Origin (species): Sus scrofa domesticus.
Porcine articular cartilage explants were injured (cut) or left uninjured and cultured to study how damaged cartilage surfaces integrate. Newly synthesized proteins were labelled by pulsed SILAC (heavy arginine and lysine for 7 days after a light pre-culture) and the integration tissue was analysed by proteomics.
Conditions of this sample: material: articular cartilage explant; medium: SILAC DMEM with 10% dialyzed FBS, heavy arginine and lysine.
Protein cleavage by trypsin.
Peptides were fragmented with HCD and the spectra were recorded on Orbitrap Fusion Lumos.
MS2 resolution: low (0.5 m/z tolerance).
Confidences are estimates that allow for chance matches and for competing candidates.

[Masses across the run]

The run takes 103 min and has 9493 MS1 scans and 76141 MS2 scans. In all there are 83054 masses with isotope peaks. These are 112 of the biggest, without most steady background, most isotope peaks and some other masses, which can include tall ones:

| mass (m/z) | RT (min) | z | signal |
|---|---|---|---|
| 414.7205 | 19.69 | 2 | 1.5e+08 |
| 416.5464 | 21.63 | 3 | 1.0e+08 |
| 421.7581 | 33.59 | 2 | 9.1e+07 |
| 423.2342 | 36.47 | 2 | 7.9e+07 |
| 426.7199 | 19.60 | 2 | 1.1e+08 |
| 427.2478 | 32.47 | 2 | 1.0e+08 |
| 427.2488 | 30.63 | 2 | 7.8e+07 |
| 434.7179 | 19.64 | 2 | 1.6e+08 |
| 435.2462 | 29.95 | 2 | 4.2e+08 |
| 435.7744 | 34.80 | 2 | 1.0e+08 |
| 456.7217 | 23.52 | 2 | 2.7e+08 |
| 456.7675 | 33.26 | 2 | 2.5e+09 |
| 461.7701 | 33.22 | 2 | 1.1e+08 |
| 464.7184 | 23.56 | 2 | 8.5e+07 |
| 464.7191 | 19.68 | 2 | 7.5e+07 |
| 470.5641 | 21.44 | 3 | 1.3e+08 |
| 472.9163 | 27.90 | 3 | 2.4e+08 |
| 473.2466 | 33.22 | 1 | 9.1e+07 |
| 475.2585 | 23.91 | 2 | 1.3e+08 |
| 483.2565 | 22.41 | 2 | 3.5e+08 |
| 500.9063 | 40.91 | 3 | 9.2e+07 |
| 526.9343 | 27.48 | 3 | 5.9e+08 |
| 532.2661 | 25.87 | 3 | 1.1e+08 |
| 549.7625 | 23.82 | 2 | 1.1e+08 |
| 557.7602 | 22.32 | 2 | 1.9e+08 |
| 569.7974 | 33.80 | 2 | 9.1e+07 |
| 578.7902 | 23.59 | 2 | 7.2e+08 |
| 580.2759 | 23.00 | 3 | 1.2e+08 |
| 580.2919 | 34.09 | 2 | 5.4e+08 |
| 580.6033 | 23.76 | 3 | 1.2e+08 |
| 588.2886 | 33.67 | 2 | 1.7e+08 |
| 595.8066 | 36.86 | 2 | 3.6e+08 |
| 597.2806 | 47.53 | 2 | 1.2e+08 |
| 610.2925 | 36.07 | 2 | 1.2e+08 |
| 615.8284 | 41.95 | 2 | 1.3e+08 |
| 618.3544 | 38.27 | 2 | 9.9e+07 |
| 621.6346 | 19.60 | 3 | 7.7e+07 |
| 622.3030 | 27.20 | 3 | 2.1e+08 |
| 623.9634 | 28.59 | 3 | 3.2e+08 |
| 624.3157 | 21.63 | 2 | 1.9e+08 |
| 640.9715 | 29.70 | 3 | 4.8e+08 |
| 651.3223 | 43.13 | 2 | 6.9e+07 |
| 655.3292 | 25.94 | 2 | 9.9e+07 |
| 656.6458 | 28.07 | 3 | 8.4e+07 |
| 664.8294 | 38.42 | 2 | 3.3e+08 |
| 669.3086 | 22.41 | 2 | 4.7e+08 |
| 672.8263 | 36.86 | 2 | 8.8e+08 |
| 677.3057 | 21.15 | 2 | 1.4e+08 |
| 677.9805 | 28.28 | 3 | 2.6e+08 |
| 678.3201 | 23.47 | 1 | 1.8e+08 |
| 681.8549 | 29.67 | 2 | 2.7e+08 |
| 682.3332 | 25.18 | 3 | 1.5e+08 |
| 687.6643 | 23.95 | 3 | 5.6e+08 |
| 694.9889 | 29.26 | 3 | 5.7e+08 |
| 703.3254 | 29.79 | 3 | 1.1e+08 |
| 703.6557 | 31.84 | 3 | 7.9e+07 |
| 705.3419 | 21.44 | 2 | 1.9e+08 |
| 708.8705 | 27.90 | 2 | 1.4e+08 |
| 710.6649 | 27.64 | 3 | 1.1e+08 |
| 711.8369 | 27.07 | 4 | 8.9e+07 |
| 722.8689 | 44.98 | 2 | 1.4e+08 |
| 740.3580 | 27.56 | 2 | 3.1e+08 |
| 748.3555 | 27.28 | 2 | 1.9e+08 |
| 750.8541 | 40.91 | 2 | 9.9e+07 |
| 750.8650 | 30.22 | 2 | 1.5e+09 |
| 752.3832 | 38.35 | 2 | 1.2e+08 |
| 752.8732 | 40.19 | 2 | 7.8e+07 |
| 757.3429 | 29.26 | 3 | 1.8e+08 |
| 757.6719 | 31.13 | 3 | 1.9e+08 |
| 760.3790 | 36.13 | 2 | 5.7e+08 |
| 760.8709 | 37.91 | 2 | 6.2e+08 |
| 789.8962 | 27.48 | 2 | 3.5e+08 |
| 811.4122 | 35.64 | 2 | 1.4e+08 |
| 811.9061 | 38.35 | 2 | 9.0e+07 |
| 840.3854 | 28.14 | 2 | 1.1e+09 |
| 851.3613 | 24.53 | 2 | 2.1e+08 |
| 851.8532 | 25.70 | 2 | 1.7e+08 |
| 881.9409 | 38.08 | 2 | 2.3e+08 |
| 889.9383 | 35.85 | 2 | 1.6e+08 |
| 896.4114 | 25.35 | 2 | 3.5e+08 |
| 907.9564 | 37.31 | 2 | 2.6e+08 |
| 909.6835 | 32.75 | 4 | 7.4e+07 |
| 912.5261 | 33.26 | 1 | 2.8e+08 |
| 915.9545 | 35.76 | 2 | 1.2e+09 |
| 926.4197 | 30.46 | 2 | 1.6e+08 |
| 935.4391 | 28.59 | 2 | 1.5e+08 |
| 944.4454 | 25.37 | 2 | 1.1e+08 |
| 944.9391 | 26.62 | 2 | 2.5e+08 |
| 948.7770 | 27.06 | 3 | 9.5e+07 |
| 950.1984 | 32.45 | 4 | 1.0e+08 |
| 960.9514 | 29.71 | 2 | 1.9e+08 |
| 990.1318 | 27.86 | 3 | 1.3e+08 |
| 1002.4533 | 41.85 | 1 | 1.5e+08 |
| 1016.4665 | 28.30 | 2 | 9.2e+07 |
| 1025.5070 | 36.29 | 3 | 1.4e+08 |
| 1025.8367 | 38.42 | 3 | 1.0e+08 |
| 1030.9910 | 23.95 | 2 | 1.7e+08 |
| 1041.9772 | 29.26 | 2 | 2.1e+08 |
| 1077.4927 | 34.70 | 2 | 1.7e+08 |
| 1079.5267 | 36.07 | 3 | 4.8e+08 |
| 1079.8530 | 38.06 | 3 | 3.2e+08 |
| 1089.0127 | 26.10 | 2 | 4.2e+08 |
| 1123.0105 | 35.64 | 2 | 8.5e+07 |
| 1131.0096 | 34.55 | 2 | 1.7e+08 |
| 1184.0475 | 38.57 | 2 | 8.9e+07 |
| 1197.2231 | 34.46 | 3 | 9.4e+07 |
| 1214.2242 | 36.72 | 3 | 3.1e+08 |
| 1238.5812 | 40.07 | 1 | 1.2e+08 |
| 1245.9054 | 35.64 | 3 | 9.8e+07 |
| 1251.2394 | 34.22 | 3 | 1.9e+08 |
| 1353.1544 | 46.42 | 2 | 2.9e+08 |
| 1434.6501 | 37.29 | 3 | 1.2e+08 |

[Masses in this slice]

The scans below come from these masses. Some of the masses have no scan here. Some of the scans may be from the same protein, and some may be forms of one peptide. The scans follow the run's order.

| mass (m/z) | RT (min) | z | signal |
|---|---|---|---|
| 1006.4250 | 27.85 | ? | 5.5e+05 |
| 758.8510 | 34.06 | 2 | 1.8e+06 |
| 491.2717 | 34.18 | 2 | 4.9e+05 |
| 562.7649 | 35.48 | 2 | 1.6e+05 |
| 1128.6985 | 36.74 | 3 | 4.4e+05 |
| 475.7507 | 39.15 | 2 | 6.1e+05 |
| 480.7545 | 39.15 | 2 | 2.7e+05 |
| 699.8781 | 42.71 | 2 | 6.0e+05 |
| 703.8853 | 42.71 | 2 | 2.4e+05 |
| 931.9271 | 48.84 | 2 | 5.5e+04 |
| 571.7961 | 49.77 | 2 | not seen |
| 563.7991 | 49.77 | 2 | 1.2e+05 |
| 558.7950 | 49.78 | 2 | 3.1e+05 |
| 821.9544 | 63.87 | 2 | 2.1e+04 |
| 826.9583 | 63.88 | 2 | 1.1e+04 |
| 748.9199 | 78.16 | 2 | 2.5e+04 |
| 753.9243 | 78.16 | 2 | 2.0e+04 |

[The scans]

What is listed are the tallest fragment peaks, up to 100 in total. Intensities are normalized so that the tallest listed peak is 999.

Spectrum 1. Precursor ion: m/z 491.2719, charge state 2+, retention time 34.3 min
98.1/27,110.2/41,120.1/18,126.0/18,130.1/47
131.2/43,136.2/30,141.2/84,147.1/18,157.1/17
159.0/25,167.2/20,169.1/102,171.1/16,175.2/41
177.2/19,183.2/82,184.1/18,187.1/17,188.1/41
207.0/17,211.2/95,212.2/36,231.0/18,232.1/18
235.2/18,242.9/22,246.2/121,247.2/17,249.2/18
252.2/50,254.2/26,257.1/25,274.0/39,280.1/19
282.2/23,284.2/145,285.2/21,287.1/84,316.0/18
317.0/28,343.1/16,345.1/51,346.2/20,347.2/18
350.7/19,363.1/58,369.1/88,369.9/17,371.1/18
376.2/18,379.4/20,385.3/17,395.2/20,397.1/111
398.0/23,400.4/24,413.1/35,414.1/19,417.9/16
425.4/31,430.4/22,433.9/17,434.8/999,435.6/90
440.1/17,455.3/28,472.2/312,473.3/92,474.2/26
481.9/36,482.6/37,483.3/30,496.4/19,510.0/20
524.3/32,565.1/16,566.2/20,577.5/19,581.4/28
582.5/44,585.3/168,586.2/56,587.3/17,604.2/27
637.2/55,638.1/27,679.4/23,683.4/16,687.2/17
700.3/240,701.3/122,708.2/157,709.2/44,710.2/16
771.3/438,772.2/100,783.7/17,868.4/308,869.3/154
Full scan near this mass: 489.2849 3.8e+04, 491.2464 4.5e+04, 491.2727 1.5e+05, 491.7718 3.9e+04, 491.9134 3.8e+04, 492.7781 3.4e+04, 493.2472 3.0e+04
ID: IPADLPEAR [very strong, 99%]
Peak labels: 434.8 [y8²⁺], 771.3 [y7], 472.2 [y4], 868.4 [y8], 700.3 [y6], 585.3 [y5], 869.3 [y8 isotope], 284.2 [y5-H2O²⁺], 701.3 [y6 isotope], 246.2 [y2], 397.1 [b4], 772.2 [y7 isotope], 211.2 [b2], 473.3 [y4 isotope], 183.2 [a2], 586.2 [y5 isotope], 254.2 [a3], 282.2 [b3], 398.0 [b4 isotope]

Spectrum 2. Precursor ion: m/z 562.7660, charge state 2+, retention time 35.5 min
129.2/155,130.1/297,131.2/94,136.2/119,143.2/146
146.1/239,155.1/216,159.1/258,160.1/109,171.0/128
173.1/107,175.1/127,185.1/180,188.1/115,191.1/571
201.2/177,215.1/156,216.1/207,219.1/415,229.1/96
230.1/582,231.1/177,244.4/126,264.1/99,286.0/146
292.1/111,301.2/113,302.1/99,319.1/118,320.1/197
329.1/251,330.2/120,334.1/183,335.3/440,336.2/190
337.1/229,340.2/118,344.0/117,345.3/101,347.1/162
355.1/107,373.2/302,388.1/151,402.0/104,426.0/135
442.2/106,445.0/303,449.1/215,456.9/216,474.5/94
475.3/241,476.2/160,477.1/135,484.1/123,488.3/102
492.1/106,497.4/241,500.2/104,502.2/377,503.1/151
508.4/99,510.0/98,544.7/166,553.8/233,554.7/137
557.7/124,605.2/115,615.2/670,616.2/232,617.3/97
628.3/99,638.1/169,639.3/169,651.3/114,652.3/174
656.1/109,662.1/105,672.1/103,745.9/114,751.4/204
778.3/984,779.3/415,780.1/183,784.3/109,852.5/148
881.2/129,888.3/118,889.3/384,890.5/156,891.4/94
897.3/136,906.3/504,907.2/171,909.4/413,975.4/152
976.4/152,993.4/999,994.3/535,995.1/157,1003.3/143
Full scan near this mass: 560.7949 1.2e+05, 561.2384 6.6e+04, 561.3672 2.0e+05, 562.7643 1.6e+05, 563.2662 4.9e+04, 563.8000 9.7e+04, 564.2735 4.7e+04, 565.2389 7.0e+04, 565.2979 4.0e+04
ID: MSQYLESMK(+8) [very strong, 99%]
Peak labels: 993.4 [y8], 778.3 [y6], 615.2 [y5], 191.1 [a2], 994.3 [y8 isotope], 906.3 [y7], 219.1 [b2], 779.3 [y6 isotope], 502.2 [y4], 373.2 [y3], 329.1 [b3-H2O], 497.4 [y8²⁺], 553.8 [prec-H2O²⁺], 616.2 [y5 isotope], 155.1 [y1], 907.2 [y7 isotope], 347.1 [b3], 975.4 [y8-H2O], 503.1 [y4 isotope], 286.0 [y2], 888.3 [y7-H2O], 319.1 [a3], 605.2 [b5-H2O], 355.1 [y3-H2O], 492.1 [b4-H2O]

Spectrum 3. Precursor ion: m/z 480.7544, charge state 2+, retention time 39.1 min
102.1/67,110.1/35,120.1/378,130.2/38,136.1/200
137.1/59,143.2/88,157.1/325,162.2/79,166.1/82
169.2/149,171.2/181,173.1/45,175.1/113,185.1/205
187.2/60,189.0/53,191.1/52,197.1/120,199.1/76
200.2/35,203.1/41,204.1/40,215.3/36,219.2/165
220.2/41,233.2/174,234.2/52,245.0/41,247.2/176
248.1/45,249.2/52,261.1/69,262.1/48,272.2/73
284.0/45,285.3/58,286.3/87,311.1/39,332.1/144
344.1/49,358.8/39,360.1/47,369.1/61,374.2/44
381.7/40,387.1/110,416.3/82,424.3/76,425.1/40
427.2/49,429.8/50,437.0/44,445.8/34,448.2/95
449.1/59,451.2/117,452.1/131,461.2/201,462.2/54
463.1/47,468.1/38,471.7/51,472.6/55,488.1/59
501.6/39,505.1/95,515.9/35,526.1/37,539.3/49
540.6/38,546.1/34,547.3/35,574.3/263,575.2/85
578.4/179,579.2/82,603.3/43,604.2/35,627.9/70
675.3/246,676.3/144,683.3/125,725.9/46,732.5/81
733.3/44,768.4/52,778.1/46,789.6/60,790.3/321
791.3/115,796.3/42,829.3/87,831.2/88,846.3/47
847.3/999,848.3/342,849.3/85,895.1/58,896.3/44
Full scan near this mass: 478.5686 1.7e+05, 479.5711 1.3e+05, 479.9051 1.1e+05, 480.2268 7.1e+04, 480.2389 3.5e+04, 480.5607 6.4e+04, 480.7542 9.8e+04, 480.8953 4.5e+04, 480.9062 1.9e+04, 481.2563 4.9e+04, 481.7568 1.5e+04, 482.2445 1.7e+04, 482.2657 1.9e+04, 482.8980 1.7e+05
ID: IGDTIEFR(+10) [very strong, 99%]
Peak labels: 847.3 [y7], 120.1 [Imm-F], 848.3 [y7 isotope], 790.3 [y6], 574.3 [y4], 675.3 [y5], 185.1 [y1], 461.2 [y3], 171.2 [b2], 332.1 [y2], 791.3 [y6 isotope], 387.1 [b4], 143.2 [a2], 575.2 [y4 isotope], 369.1 [b4-H2O], 462.2 [y3 isotope]

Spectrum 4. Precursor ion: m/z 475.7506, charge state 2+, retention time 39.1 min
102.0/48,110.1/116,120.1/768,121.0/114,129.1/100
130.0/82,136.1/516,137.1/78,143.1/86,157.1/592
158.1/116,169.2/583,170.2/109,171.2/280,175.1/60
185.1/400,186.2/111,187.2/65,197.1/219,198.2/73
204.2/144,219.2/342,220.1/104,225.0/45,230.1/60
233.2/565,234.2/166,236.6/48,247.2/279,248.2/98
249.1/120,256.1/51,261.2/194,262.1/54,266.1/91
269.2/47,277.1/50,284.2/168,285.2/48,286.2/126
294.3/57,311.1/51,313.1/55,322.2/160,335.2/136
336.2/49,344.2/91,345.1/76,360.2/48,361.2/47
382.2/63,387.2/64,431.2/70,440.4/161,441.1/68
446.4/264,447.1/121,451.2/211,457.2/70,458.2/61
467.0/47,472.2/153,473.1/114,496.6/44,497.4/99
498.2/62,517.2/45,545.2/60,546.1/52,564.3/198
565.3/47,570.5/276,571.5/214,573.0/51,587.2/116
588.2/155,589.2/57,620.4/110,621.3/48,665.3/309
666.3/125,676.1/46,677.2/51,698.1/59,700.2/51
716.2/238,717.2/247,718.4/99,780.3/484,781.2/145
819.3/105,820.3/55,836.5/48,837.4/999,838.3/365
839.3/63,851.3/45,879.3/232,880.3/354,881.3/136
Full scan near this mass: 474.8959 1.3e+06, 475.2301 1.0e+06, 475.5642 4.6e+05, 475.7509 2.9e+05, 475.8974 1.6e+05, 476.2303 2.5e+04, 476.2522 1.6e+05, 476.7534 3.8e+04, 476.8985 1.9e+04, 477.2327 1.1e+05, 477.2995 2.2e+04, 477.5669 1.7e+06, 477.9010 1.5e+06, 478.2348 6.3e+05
Against scan 3, the neutral mass is about 10.01 Da lighter. Shared peaks include that scan's b2 and b4. Moved by the same mass: scan 3's y1 to 175.1, y2 to 322.2, y3 to 451.2, y4 to 564.3, y5 to 665.3.
ID: IGDTIEFR [very strong, 99%]
Peak labels: 837.4 [y7], 120.1 [Imm-F], 157.1 [y1-H2O], 780.3 [y6], 838.3 [y7 isotope], 665.3 [y5], 171.2 [b2], 451.2 [y3], 564.3 [y4], 322.2 [y2], 472.2 [a5], 781.2 [y6 isotope], 286.2 [b3], 666.3 [y5 isotope], 143.1 [a2], 387.2 [b4], 175.1 [y1], 565.3 [y4 isotope]

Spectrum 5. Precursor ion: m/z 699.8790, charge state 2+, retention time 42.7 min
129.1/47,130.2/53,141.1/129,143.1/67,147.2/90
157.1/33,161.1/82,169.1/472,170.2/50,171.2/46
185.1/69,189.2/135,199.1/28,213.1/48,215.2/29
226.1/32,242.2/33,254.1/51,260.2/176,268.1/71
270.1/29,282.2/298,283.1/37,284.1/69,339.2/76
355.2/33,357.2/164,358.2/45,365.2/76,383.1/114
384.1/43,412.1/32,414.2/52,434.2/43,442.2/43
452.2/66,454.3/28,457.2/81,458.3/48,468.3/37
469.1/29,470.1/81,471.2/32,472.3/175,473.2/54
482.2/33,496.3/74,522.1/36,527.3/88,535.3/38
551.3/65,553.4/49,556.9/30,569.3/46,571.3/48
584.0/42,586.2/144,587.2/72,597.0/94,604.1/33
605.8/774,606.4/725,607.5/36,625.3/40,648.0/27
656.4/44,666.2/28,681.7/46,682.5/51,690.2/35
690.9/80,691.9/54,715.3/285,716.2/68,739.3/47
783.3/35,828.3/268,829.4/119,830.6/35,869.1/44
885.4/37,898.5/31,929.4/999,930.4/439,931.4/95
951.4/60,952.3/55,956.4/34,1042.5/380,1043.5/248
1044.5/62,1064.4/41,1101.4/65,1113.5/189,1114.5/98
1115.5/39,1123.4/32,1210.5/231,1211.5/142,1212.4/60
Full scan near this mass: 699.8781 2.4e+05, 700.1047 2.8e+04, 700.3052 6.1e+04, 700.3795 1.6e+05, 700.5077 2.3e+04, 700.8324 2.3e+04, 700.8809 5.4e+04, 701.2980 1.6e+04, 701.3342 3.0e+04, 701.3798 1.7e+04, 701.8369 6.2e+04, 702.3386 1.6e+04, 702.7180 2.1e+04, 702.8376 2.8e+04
ID: STPAITLENPDIK [very strong, 99%]
Peak labels: 929.4 [y8], 605.8 [y11²⁺], 930.4 [y8 isotope], 1042.5 [y9], 715.3 [y6], 828.3 [y7], 1043.5 [y9 isotope], 1210.5 [y11], 1113.5 [y10], 260.2 [y2], 472.3 [y4], 357.2 [b4], 586.2 [y5], 1211.5 [y11 isotope], 189.2 [b2], 829.4 [y7 isotope], 1114.5 [y10 isotope], 597.0 [y11-H2O²⁺], 147.2 [y1], 161.1 [a2], 470.1 [b5], 690.9 [prec-H2O²⁺], 339.2 [b4-H2O], 587.2 [y5 isotope], 268.1 [b3-H2O], 716.2 [y6 isotope], 452.2 [b5-H2O], 473.2 [y4 isotope], 571.3 [b6], 129.1 [y1-H2O], 569.3 [y5-NH3], 358.2 [b4 isotope], 442.2 [a5], 242.2 [y2-H2O], 471.2 [b5 isotope], 666.2 [b7-H2O], 454.3 [y4-H2O]

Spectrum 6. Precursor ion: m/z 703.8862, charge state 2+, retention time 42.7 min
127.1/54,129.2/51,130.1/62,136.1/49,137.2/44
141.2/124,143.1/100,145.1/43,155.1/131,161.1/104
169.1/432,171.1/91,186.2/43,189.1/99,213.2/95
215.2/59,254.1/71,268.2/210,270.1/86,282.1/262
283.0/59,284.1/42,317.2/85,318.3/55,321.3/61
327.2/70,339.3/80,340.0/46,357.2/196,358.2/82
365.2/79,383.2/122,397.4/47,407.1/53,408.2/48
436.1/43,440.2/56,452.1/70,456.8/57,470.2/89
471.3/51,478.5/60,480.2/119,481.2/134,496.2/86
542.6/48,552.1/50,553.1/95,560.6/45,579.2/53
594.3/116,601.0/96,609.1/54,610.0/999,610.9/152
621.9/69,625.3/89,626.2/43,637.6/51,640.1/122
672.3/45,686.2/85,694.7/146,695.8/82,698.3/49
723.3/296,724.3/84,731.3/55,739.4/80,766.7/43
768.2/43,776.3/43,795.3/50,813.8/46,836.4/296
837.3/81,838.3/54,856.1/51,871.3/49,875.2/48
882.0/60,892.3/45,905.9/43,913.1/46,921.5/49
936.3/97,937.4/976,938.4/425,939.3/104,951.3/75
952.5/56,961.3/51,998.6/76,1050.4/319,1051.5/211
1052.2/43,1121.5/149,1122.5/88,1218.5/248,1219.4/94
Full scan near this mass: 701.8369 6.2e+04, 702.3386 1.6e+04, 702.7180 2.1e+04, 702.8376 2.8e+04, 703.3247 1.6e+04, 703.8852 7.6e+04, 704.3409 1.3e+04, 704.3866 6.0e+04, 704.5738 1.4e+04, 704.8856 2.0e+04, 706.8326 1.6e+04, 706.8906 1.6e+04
Against scan 5, this peptide measures about 8.01 Da heavier. Recurring here: that scan's b2, b4 and b5. Moved by the same mass: that scan's y1 to 155.1, y2 to 268.2, y4 to 480.2, y5 to 594.3, y6 to 723.3.
ID: STPAITLENPDIK(+8) [very strong, 99%]
Peak labels: 610.0 [y11²⁺], 937.4 [y8], 938.4 [y8 isotope], 1050.4 [y9], 836.4 [y7], 723.3 [y6], 1218.5 [y11], 1051.5 [y9 isotope], 268.2 [y2], 357.2 [b4], 1121.5 [y10 or b11-H2O], 694.7 [prec-H2O²⁺], 155.1 [y1], 383.2 [y3], 480.2 [y4], 594.3 [y5], 161.1 [a2], 189.1 [b2], 1219.4 [y11 isotope], 171.1 [b2-H2O], 470.2 [b5], 724.3 [y6 isotope], 837.3 [y7 isotope], 339.3 [b4-H2O], 365.2 [y3-H2O], 452.1 [b5-H2O], 795.3 [b8-H2O]

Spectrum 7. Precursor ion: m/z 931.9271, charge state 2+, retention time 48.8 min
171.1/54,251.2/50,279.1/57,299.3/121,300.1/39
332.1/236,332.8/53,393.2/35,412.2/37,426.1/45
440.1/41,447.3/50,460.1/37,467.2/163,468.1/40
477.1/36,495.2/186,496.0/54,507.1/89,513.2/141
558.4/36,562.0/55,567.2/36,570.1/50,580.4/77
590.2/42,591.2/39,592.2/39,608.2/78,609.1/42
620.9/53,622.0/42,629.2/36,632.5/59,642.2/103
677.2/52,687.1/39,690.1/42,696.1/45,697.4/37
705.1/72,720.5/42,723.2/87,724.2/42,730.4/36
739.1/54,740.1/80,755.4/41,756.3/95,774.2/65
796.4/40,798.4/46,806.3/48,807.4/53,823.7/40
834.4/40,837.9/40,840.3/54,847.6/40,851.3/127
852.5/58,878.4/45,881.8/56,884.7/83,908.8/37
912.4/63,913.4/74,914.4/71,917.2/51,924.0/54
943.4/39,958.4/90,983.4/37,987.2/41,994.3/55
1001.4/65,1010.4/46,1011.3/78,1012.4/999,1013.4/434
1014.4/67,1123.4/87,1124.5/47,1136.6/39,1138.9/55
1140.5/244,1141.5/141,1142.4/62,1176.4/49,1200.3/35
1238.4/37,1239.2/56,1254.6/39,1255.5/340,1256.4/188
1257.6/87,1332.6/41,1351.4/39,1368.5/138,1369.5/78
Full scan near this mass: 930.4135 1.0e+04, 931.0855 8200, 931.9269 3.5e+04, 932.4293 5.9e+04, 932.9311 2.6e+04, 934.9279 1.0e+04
ID: TDDYLDQPC(cam)LETINR(+10) [very strong, 99%]
Peak labels: 1012.4 [y8], 1013.4 [y8 isotope], 1255.5 [y10], 1140.5 [y9], 332.1 [b3], 1256.4 [y10 isotope], 495.2 [y4-H2O or b4], 467.2 [a4], 513.2 [y4], 1141.5 [y9 isotope], 1368.5 [y11], 851.3 [b7], 299.3 [y2], 642.2 [y5], 507.1 [y8²⁺], 723.2 [b6], 1369.5 [y11 isotope], 608.2 [b5], 705.1 [b6-H2O], 994.3 [y8-H2O], 724.2 [b6 isotope], 590.2 [b5-H2O], 755.4 [y6], 412.2 [y3], 1238.4 [y10-NH3], 477.1 [b4-H2O]

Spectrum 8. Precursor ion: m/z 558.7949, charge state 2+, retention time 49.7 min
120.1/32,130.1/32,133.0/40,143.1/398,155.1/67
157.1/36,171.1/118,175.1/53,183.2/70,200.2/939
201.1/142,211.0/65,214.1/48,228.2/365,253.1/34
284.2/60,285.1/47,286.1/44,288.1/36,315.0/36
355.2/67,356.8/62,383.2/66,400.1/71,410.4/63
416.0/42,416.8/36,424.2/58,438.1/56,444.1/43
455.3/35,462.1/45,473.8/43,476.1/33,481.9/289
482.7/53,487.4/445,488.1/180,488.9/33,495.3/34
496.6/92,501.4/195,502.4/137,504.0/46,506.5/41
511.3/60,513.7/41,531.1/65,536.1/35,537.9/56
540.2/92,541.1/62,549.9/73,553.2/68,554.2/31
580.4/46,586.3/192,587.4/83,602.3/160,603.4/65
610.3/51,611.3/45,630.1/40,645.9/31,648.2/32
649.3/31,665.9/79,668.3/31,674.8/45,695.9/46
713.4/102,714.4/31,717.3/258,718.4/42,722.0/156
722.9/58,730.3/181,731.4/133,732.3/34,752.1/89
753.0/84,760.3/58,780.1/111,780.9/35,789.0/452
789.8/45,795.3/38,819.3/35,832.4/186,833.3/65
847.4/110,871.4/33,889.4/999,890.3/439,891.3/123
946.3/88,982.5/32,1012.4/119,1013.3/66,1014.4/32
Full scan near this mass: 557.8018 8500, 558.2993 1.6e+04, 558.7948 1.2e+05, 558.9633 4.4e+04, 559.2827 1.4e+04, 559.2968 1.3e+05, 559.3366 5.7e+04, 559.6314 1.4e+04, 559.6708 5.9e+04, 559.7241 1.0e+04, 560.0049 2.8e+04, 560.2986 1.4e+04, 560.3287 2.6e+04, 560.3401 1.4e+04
ID: NLGDMVAQLR [very strong, 99%]
Peak labels: 889.4 [y8], 200.2 [a2], 487.4 [y4], 890.3 [y8 isotope], 228.2 [b2], 717.3 [y6], 586.3 [y5], 832.4 [y7], 602.3 [a6], 587.4 [y5 isotope], 400.1 [b4], 383.2 [b4-NH3], 531.1 [b5], 833.3 [y7 isotope], 211.0 [b2-NH3], 175.1 [y1], 718.4 [y6 isotope], 630.1 [b6], 157.1 [y1-H2O], 288.1 [y2], 871.4 [y8-H2O]

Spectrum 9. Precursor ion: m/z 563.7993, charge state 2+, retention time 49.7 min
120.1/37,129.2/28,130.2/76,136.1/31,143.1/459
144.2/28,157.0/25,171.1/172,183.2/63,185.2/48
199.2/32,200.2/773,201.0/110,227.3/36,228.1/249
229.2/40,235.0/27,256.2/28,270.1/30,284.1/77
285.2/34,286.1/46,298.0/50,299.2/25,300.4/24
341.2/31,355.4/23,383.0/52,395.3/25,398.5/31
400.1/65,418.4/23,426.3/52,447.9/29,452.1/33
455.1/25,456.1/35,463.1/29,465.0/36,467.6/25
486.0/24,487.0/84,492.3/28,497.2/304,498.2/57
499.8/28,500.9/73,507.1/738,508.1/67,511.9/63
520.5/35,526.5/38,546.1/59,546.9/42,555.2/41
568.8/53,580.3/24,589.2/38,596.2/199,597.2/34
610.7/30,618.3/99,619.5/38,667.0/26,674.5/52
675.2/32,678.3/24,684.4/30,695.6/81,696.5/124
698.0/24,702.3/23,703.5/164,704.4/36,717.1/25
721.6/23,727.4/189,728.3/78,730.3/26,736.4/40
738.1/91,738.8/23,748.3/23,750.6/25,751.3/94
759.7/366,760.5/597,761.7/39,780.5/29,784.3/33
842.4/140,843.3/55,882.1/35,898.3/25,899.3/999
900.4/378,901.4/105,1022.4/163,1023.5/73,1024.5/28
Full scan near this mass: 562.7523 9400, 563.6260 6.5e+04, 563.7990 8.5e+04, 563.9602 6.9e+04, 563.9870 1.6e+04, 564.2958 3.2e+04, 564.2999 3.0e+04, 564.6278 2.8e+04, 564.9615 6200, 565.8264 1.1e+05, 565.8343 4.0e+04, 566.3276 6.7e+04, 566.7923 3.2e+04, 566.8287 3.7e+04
Against scan 8, the neutral mass is about 10.01 Da heavier. Shared peaks include that scan's b2 and b4. Shifted by that mass: scan 8's y1 to 185.2, y4 to 497.2, y5 to 596.2, y6 to 727.4, y7 to 842.4.
ID: NLGDMVAQLR(+10) [very strong, 99%]
Peak labels: 899.3 [y8], 200.2 [a2], 507.1 [y9²⁺], 900.4 [y8 isotope], 497.2 [y4], 228.1 [b2], 596.2 [y5], 727.4 [y6], 842.4 [y7], 728.3 [y6 isotope], 400.1 [b4], 498.2 [y4 isotope], 843.3 [y7 isotope], 426.3 [y3], 185.2 [y1], 597.2 [y5 isotope]

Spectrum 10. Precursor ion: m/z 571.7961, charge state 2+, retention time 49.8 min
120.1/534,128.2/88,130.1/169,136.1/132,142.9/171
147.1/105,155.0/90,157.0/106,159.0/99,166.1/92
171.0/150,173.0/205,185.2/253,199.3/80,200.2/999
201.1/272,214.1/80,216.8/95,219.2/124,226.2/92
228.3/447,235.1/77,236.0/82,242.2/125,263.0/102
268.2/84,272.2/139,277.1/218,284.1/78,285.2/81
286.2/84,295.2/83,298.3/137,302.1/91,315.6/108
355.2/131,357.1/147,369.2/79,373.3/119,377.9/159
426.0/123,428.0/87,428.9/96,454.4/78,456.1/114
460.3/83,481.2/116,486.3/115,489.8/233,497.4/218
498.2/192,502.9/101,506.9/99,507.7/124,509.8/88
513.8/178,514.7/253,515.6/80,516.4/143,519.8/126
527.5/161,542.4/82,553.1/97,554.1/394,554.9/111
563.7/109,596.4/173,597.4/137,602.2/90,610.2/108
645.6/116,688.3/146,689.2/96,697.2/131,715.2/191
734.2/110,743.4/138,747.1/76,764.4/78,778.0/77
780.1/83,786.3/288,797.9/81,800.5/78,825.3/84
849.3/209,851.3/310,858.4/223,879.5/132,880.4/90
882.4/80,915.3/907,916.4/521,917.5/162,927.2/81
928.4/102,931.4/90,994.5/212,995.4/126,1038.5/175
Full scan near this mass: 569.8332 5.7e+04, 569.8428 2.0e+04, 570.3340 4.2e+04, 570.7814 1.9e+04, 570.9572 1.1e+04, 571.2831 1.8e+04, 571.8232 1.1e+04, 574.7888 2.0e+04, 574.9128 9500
Against scan 9, the neutral mass is about 15.99 Da heavier. The peaks in common include scan 9's b2, y1, y4 and y5. Moved by the same mass: scan 9's y6 to 743.4, y7 to 858.4, y8 to 915.3.
ID: NLGDM(ox)VAQLR(+10) [very strong, 99%]
Peak labels: 200.2 [a2], 915.3 [y8], 916.4 [y8 isotope], 228.3 [b2], 185.2 [y1], 858.4 [y7], 497.4 [y4], 596.4 [y5], 743.4 [y6], 298.3 [y2], 268.2 [b3-NH3], 285.2 [b3]

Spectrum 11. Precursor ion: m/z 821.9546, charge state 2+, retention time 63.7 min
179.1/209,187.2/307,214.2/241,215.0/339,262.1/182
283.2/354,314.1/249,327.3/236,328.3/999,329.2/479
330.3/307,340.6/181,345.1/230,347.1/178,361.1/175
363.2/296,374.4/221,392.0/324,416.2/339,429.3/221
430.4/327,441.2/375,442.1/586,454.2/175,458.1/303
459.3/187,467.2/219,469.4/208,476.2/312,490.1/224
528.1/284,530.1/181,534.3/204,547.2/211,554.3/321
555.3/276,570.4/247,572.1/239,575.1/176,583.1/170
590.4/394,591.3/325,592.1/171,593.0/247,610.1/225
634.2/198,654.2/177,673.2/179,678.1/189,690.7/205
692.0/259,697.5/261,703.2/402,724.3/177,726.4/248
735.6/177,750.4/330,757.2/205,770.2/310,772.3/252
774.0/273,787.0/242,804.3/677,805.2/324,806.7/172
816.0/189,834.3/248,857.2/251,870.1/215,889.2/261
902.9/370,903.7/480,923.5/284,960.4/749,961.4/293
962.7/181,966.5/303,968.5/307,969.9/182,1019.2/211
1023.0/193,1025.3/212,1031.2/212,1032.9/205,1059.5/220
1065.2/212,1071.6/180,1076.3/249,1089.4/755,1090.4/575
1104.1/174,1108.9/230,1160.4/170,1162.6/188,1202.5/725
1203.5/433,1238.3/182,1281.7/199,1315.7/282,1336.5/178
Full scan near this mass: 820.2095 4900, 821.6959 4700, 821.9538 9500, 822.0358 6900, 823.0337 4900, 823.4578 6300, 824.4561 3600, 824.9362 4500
ID: DVLLLEGVTLTQDAR [very strong, 99%]
Peak labels: 328.3 [b3], 1089.4 [y10], 960.4 [y9], 1202.5 [y11], 804.3 [y7], 1090.4 [y10 isotope], 1203.5 [y11 isotope], 703.2 [y6], 590.4 [y5], 441.2 [b4], 215.0 [b2], 805.2 [y7 isotope], 554.3 [b5], 187.2 [a2], 961.4 [y9 isotope], 1315.7 [y12], 361.1 [y3]

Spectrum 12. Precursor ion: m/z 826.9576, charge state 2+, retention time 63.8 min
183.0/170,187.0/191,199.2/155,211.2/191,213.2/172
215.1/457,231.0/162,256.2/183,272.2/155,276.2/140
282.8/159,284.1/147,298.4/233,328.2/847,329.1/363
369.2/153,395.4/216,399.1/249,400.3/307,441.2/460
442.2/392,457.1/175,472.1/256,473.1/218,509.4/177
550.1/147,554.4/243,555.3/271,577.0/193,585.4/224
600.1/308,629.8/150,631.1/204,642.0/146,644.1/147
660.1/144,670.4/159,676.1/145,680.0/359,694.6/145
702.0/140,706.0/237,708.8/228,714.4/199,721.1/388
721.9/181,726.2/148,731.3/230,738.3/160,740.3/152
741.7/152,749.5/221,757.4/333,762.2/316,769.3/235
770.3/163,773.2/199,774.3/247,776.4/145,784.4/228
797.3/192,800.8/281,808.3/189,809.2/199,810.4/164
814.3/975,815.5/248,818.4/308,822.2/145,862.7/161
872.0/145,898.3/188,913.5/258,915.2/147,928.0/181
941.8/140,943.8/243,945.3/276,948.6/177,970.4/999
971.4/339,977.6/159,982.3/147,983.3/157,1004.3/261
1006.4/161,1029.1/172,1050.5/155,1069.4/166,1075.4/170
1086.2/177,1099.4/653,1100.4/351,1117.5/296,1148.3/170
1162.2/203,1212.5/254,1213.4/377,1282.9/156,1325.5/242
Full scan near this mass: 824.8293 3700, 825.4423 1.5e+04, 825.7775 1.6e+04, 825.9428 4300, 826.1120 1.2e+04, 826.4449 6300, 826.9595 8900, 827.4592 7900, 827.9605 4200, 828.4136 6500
Compared with scan 11, this peptide measures about 10.01 Da heavier. The peaks in common include that scan's b2, b3, b4 and b5. Moved by the same mass: that scan's y5 to 600.1, y7 to 814.3, y9 to 970.4, y10 to 1099.4, y11 to 1212.5.
ID: DVLLLEGVTLTQDAR(+10) [very strong, 99%]
Peak labels: 970.4 [y9], 814.3 [y7], 328.2 [b3], 1099.4 [y10], 441.2 [b4], 215.1 [b2], 1100.4 [y10 isotope], 971.4 [y9 isotope], 600.1 [y5], 913.5 [y8], 1212.5 [y11], 554.4 [b5], 1325.5 [y12], 797.3 [y7-NH3], 187.0 [a2], 256.2 [y2], 740.3 [b7]

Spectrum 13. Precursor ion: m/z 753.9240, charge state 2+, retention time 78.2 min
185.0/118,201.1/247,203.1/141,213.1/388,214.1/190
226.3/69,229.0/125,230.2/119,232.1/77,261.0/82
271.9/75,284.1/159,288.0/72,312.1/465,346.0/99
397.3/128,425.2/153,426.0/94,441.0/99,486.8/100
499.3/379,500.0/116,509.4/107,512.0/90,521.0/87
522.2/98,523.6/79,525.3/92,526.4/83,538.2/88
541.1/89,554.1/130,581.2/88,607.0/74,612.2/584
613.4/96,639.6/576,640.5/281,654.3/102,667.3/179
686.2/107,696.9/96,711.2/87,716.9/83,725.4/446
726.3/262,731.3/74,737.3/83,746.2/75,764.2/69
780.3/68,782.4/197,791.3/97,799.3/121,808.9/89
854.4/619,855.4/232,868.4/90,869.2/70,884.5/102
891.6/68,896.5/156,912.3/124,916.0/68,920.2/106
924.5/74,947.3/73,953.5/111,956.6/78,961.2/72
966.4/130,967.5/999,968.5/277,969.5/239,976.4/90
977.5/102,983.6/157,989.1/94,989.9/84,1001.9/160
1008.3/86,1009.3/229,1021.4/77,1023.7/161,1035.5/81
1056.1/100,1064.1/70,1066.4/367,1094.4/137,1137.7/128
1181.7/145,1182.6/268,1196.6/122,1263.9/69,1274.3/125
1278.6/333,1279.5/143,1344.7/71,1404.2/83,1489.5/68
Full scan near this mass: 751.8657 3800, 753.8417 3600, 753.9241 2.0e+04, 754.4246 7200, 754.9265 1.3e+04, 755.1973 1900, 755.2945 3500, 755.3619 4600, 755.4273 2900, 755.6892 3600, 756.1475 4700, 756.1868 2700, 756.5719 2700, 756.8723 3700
ID: DLPDVLELISQVR(+10) [very strong, 99%]
Peak labels: 967.5 [y8], 854.4 [y7], 612.2 [y5], 639.6 [y11²⁺], 725.4 [y6], 499.3 [y4], 1066.4 [y9], 1278.6 [y11], 968.5 [y8 isotope], 726.3 [y6 isotope], 201.1 [a2], 855.4 [y7 isotope], 782.4 [b7], 284.1 [y2], 1181.7 [y10], 1279.5 [y11 isotope], 229.0 [b2], 185.0 [y1], 441.0 [b4], 522.2 [b5-H2O], 764.2 [b7-H2O]

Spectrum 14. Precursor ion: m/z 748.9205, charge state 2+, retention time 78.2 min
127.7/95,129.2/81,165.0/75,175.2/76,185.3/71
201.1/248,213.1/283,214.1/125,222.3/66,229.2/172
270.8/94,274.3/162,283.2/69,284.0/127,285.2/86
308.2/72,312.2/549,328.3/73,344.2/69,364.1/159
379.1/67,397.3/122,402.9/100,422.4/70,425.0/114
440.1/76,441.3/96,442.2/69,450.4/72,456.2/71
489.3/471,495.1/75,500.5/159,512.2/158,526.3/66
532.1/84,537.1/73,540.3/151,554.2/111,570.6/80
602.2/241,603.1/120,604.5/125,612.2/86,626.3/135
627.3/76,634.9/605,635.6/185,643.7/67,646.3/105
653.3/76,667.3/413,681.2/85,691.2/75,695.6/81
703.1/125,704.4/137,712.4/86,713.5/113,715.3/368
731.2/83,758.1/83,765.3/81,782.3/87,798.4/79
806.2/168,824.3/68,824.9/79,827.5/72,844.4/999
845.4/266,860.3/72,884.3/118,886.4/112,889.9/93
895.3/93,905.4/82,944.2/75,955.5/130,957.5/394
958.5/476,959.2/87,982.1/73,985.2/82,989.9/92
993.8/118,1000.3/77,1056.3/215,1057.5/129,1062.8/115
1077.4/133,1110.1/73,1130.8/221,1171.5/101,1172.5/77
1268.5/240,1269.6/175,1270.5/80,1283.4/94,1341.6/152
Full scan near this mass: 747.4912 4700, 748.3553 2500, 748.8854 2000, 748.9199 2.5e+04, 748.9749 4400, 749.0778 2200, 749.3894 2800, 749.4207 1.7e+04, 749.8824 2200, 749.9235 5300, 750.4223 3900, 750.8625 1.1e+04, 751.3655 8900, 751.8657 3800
Against scan 13, the neutral mass is about 10.01 Da lighter. Recurring here: that scan's b2, b4 and b7. Shifted by that mass: scan 13's y1 to 175.2, y2 to 274.3, y4 to 489.3, y5 to 602.2, y6 to 715.3.
ID: DLPDVLELISQVR [very strong, 99%]
Peak labels: 844.4 [y7], 634.9 [y11²⁺], 489.3 [y4], 957.5 [y8], 715.3 [y6], 845.4 [y7 isotope], 201.1 [a2], 602.2 [y5], 1268.5 [y11], 1269.6 [y11 isotope], 229.2 [b2], 274.3 [y2], 512.2 [a5], 540.3 [b5], 1077.4 [b10-H2O], 603.1 [y5 isotope], 1171.5 [y10], 441.3 [b4], 895.3 [b8], 782.3 [b7], 1172.5 [y10 isotope], 175.2 [y1], 653.3 [b6], 691.2 [y12²⁺], 827.5 [y7-NH3], 308.2 [b3-H2O]

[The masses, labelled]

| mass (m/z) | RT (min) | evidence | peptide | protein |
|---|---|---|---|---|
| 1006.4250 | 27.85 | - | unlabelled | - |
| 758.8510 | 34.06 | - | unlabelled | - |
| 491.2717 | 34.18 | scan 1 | IPADLPEAR | Interleukin-17B (A0A8D0SVU4) |
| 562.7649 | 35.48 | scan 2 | MSQYLESMK(+8) | CYB5R3 |
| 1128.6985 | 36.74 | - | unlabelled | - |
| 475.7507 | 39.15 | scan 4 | IGDTIEFR | CYB5R3 |
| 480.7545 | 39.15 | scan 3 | IGDTIEFR(+10) | CYB5R3 |
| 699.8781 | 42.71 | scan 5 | STPAITLENPDIK | CYB5R3 |
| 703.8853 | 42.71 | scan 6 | STPAITLENPDIK(+8) | CYB5R3 |
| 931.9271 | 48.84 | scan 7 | TDDYLDQPC(cam)LETINR(+10) | GDI1 |
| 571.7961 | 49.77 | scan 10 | NLGDM(ox)VAQLR(+10) | Interleukin-17B (A0A8D0SVU4) |
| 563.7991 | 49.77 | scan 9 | NLGDMVAQLR(+10) | Interleukin-17B (A0A8D0SVU4) |
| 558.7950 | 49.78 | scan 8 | NLGDMVAQLR | Interleukin-17B (A0A8D0SVU4) |
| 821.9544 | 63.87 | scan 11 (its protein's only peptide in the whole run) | DVLLLEGVTLTQDAR | procollagen-proline 3-dioxygenase (A0A480EB37) (rests on one peptide) |
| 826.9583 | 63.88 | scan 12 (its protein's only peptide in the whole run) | DVLLLEGVTLTQDAR(+10) | procollagen-proline 3-dioxygenase (A0A480EB37) (rests on one peptide) |
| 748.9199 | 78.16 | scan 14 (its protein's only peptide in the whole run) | DLPDVLELISQVR | SRP68 (rests on one peptide) |
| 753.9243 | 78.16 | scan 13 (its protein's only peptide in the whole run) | DLPDVLELISQVR(+10) | SRP68 (rests on one peptide) |

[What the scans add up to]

- Scans 1, 8, 9 and 10: 2 peptides of Interleukin-17B (A0A8D0SVU4). These scans cover residues 119-128 and 166-174 of its 234 residues.
- Scans 2, 3, 4, 5 and 6: 3 peptides of NADH-cytochrome b5 reductase 3 (CYB5R3, P83686). These scans cover residues 1-13 and 98-114 of its 272 residues.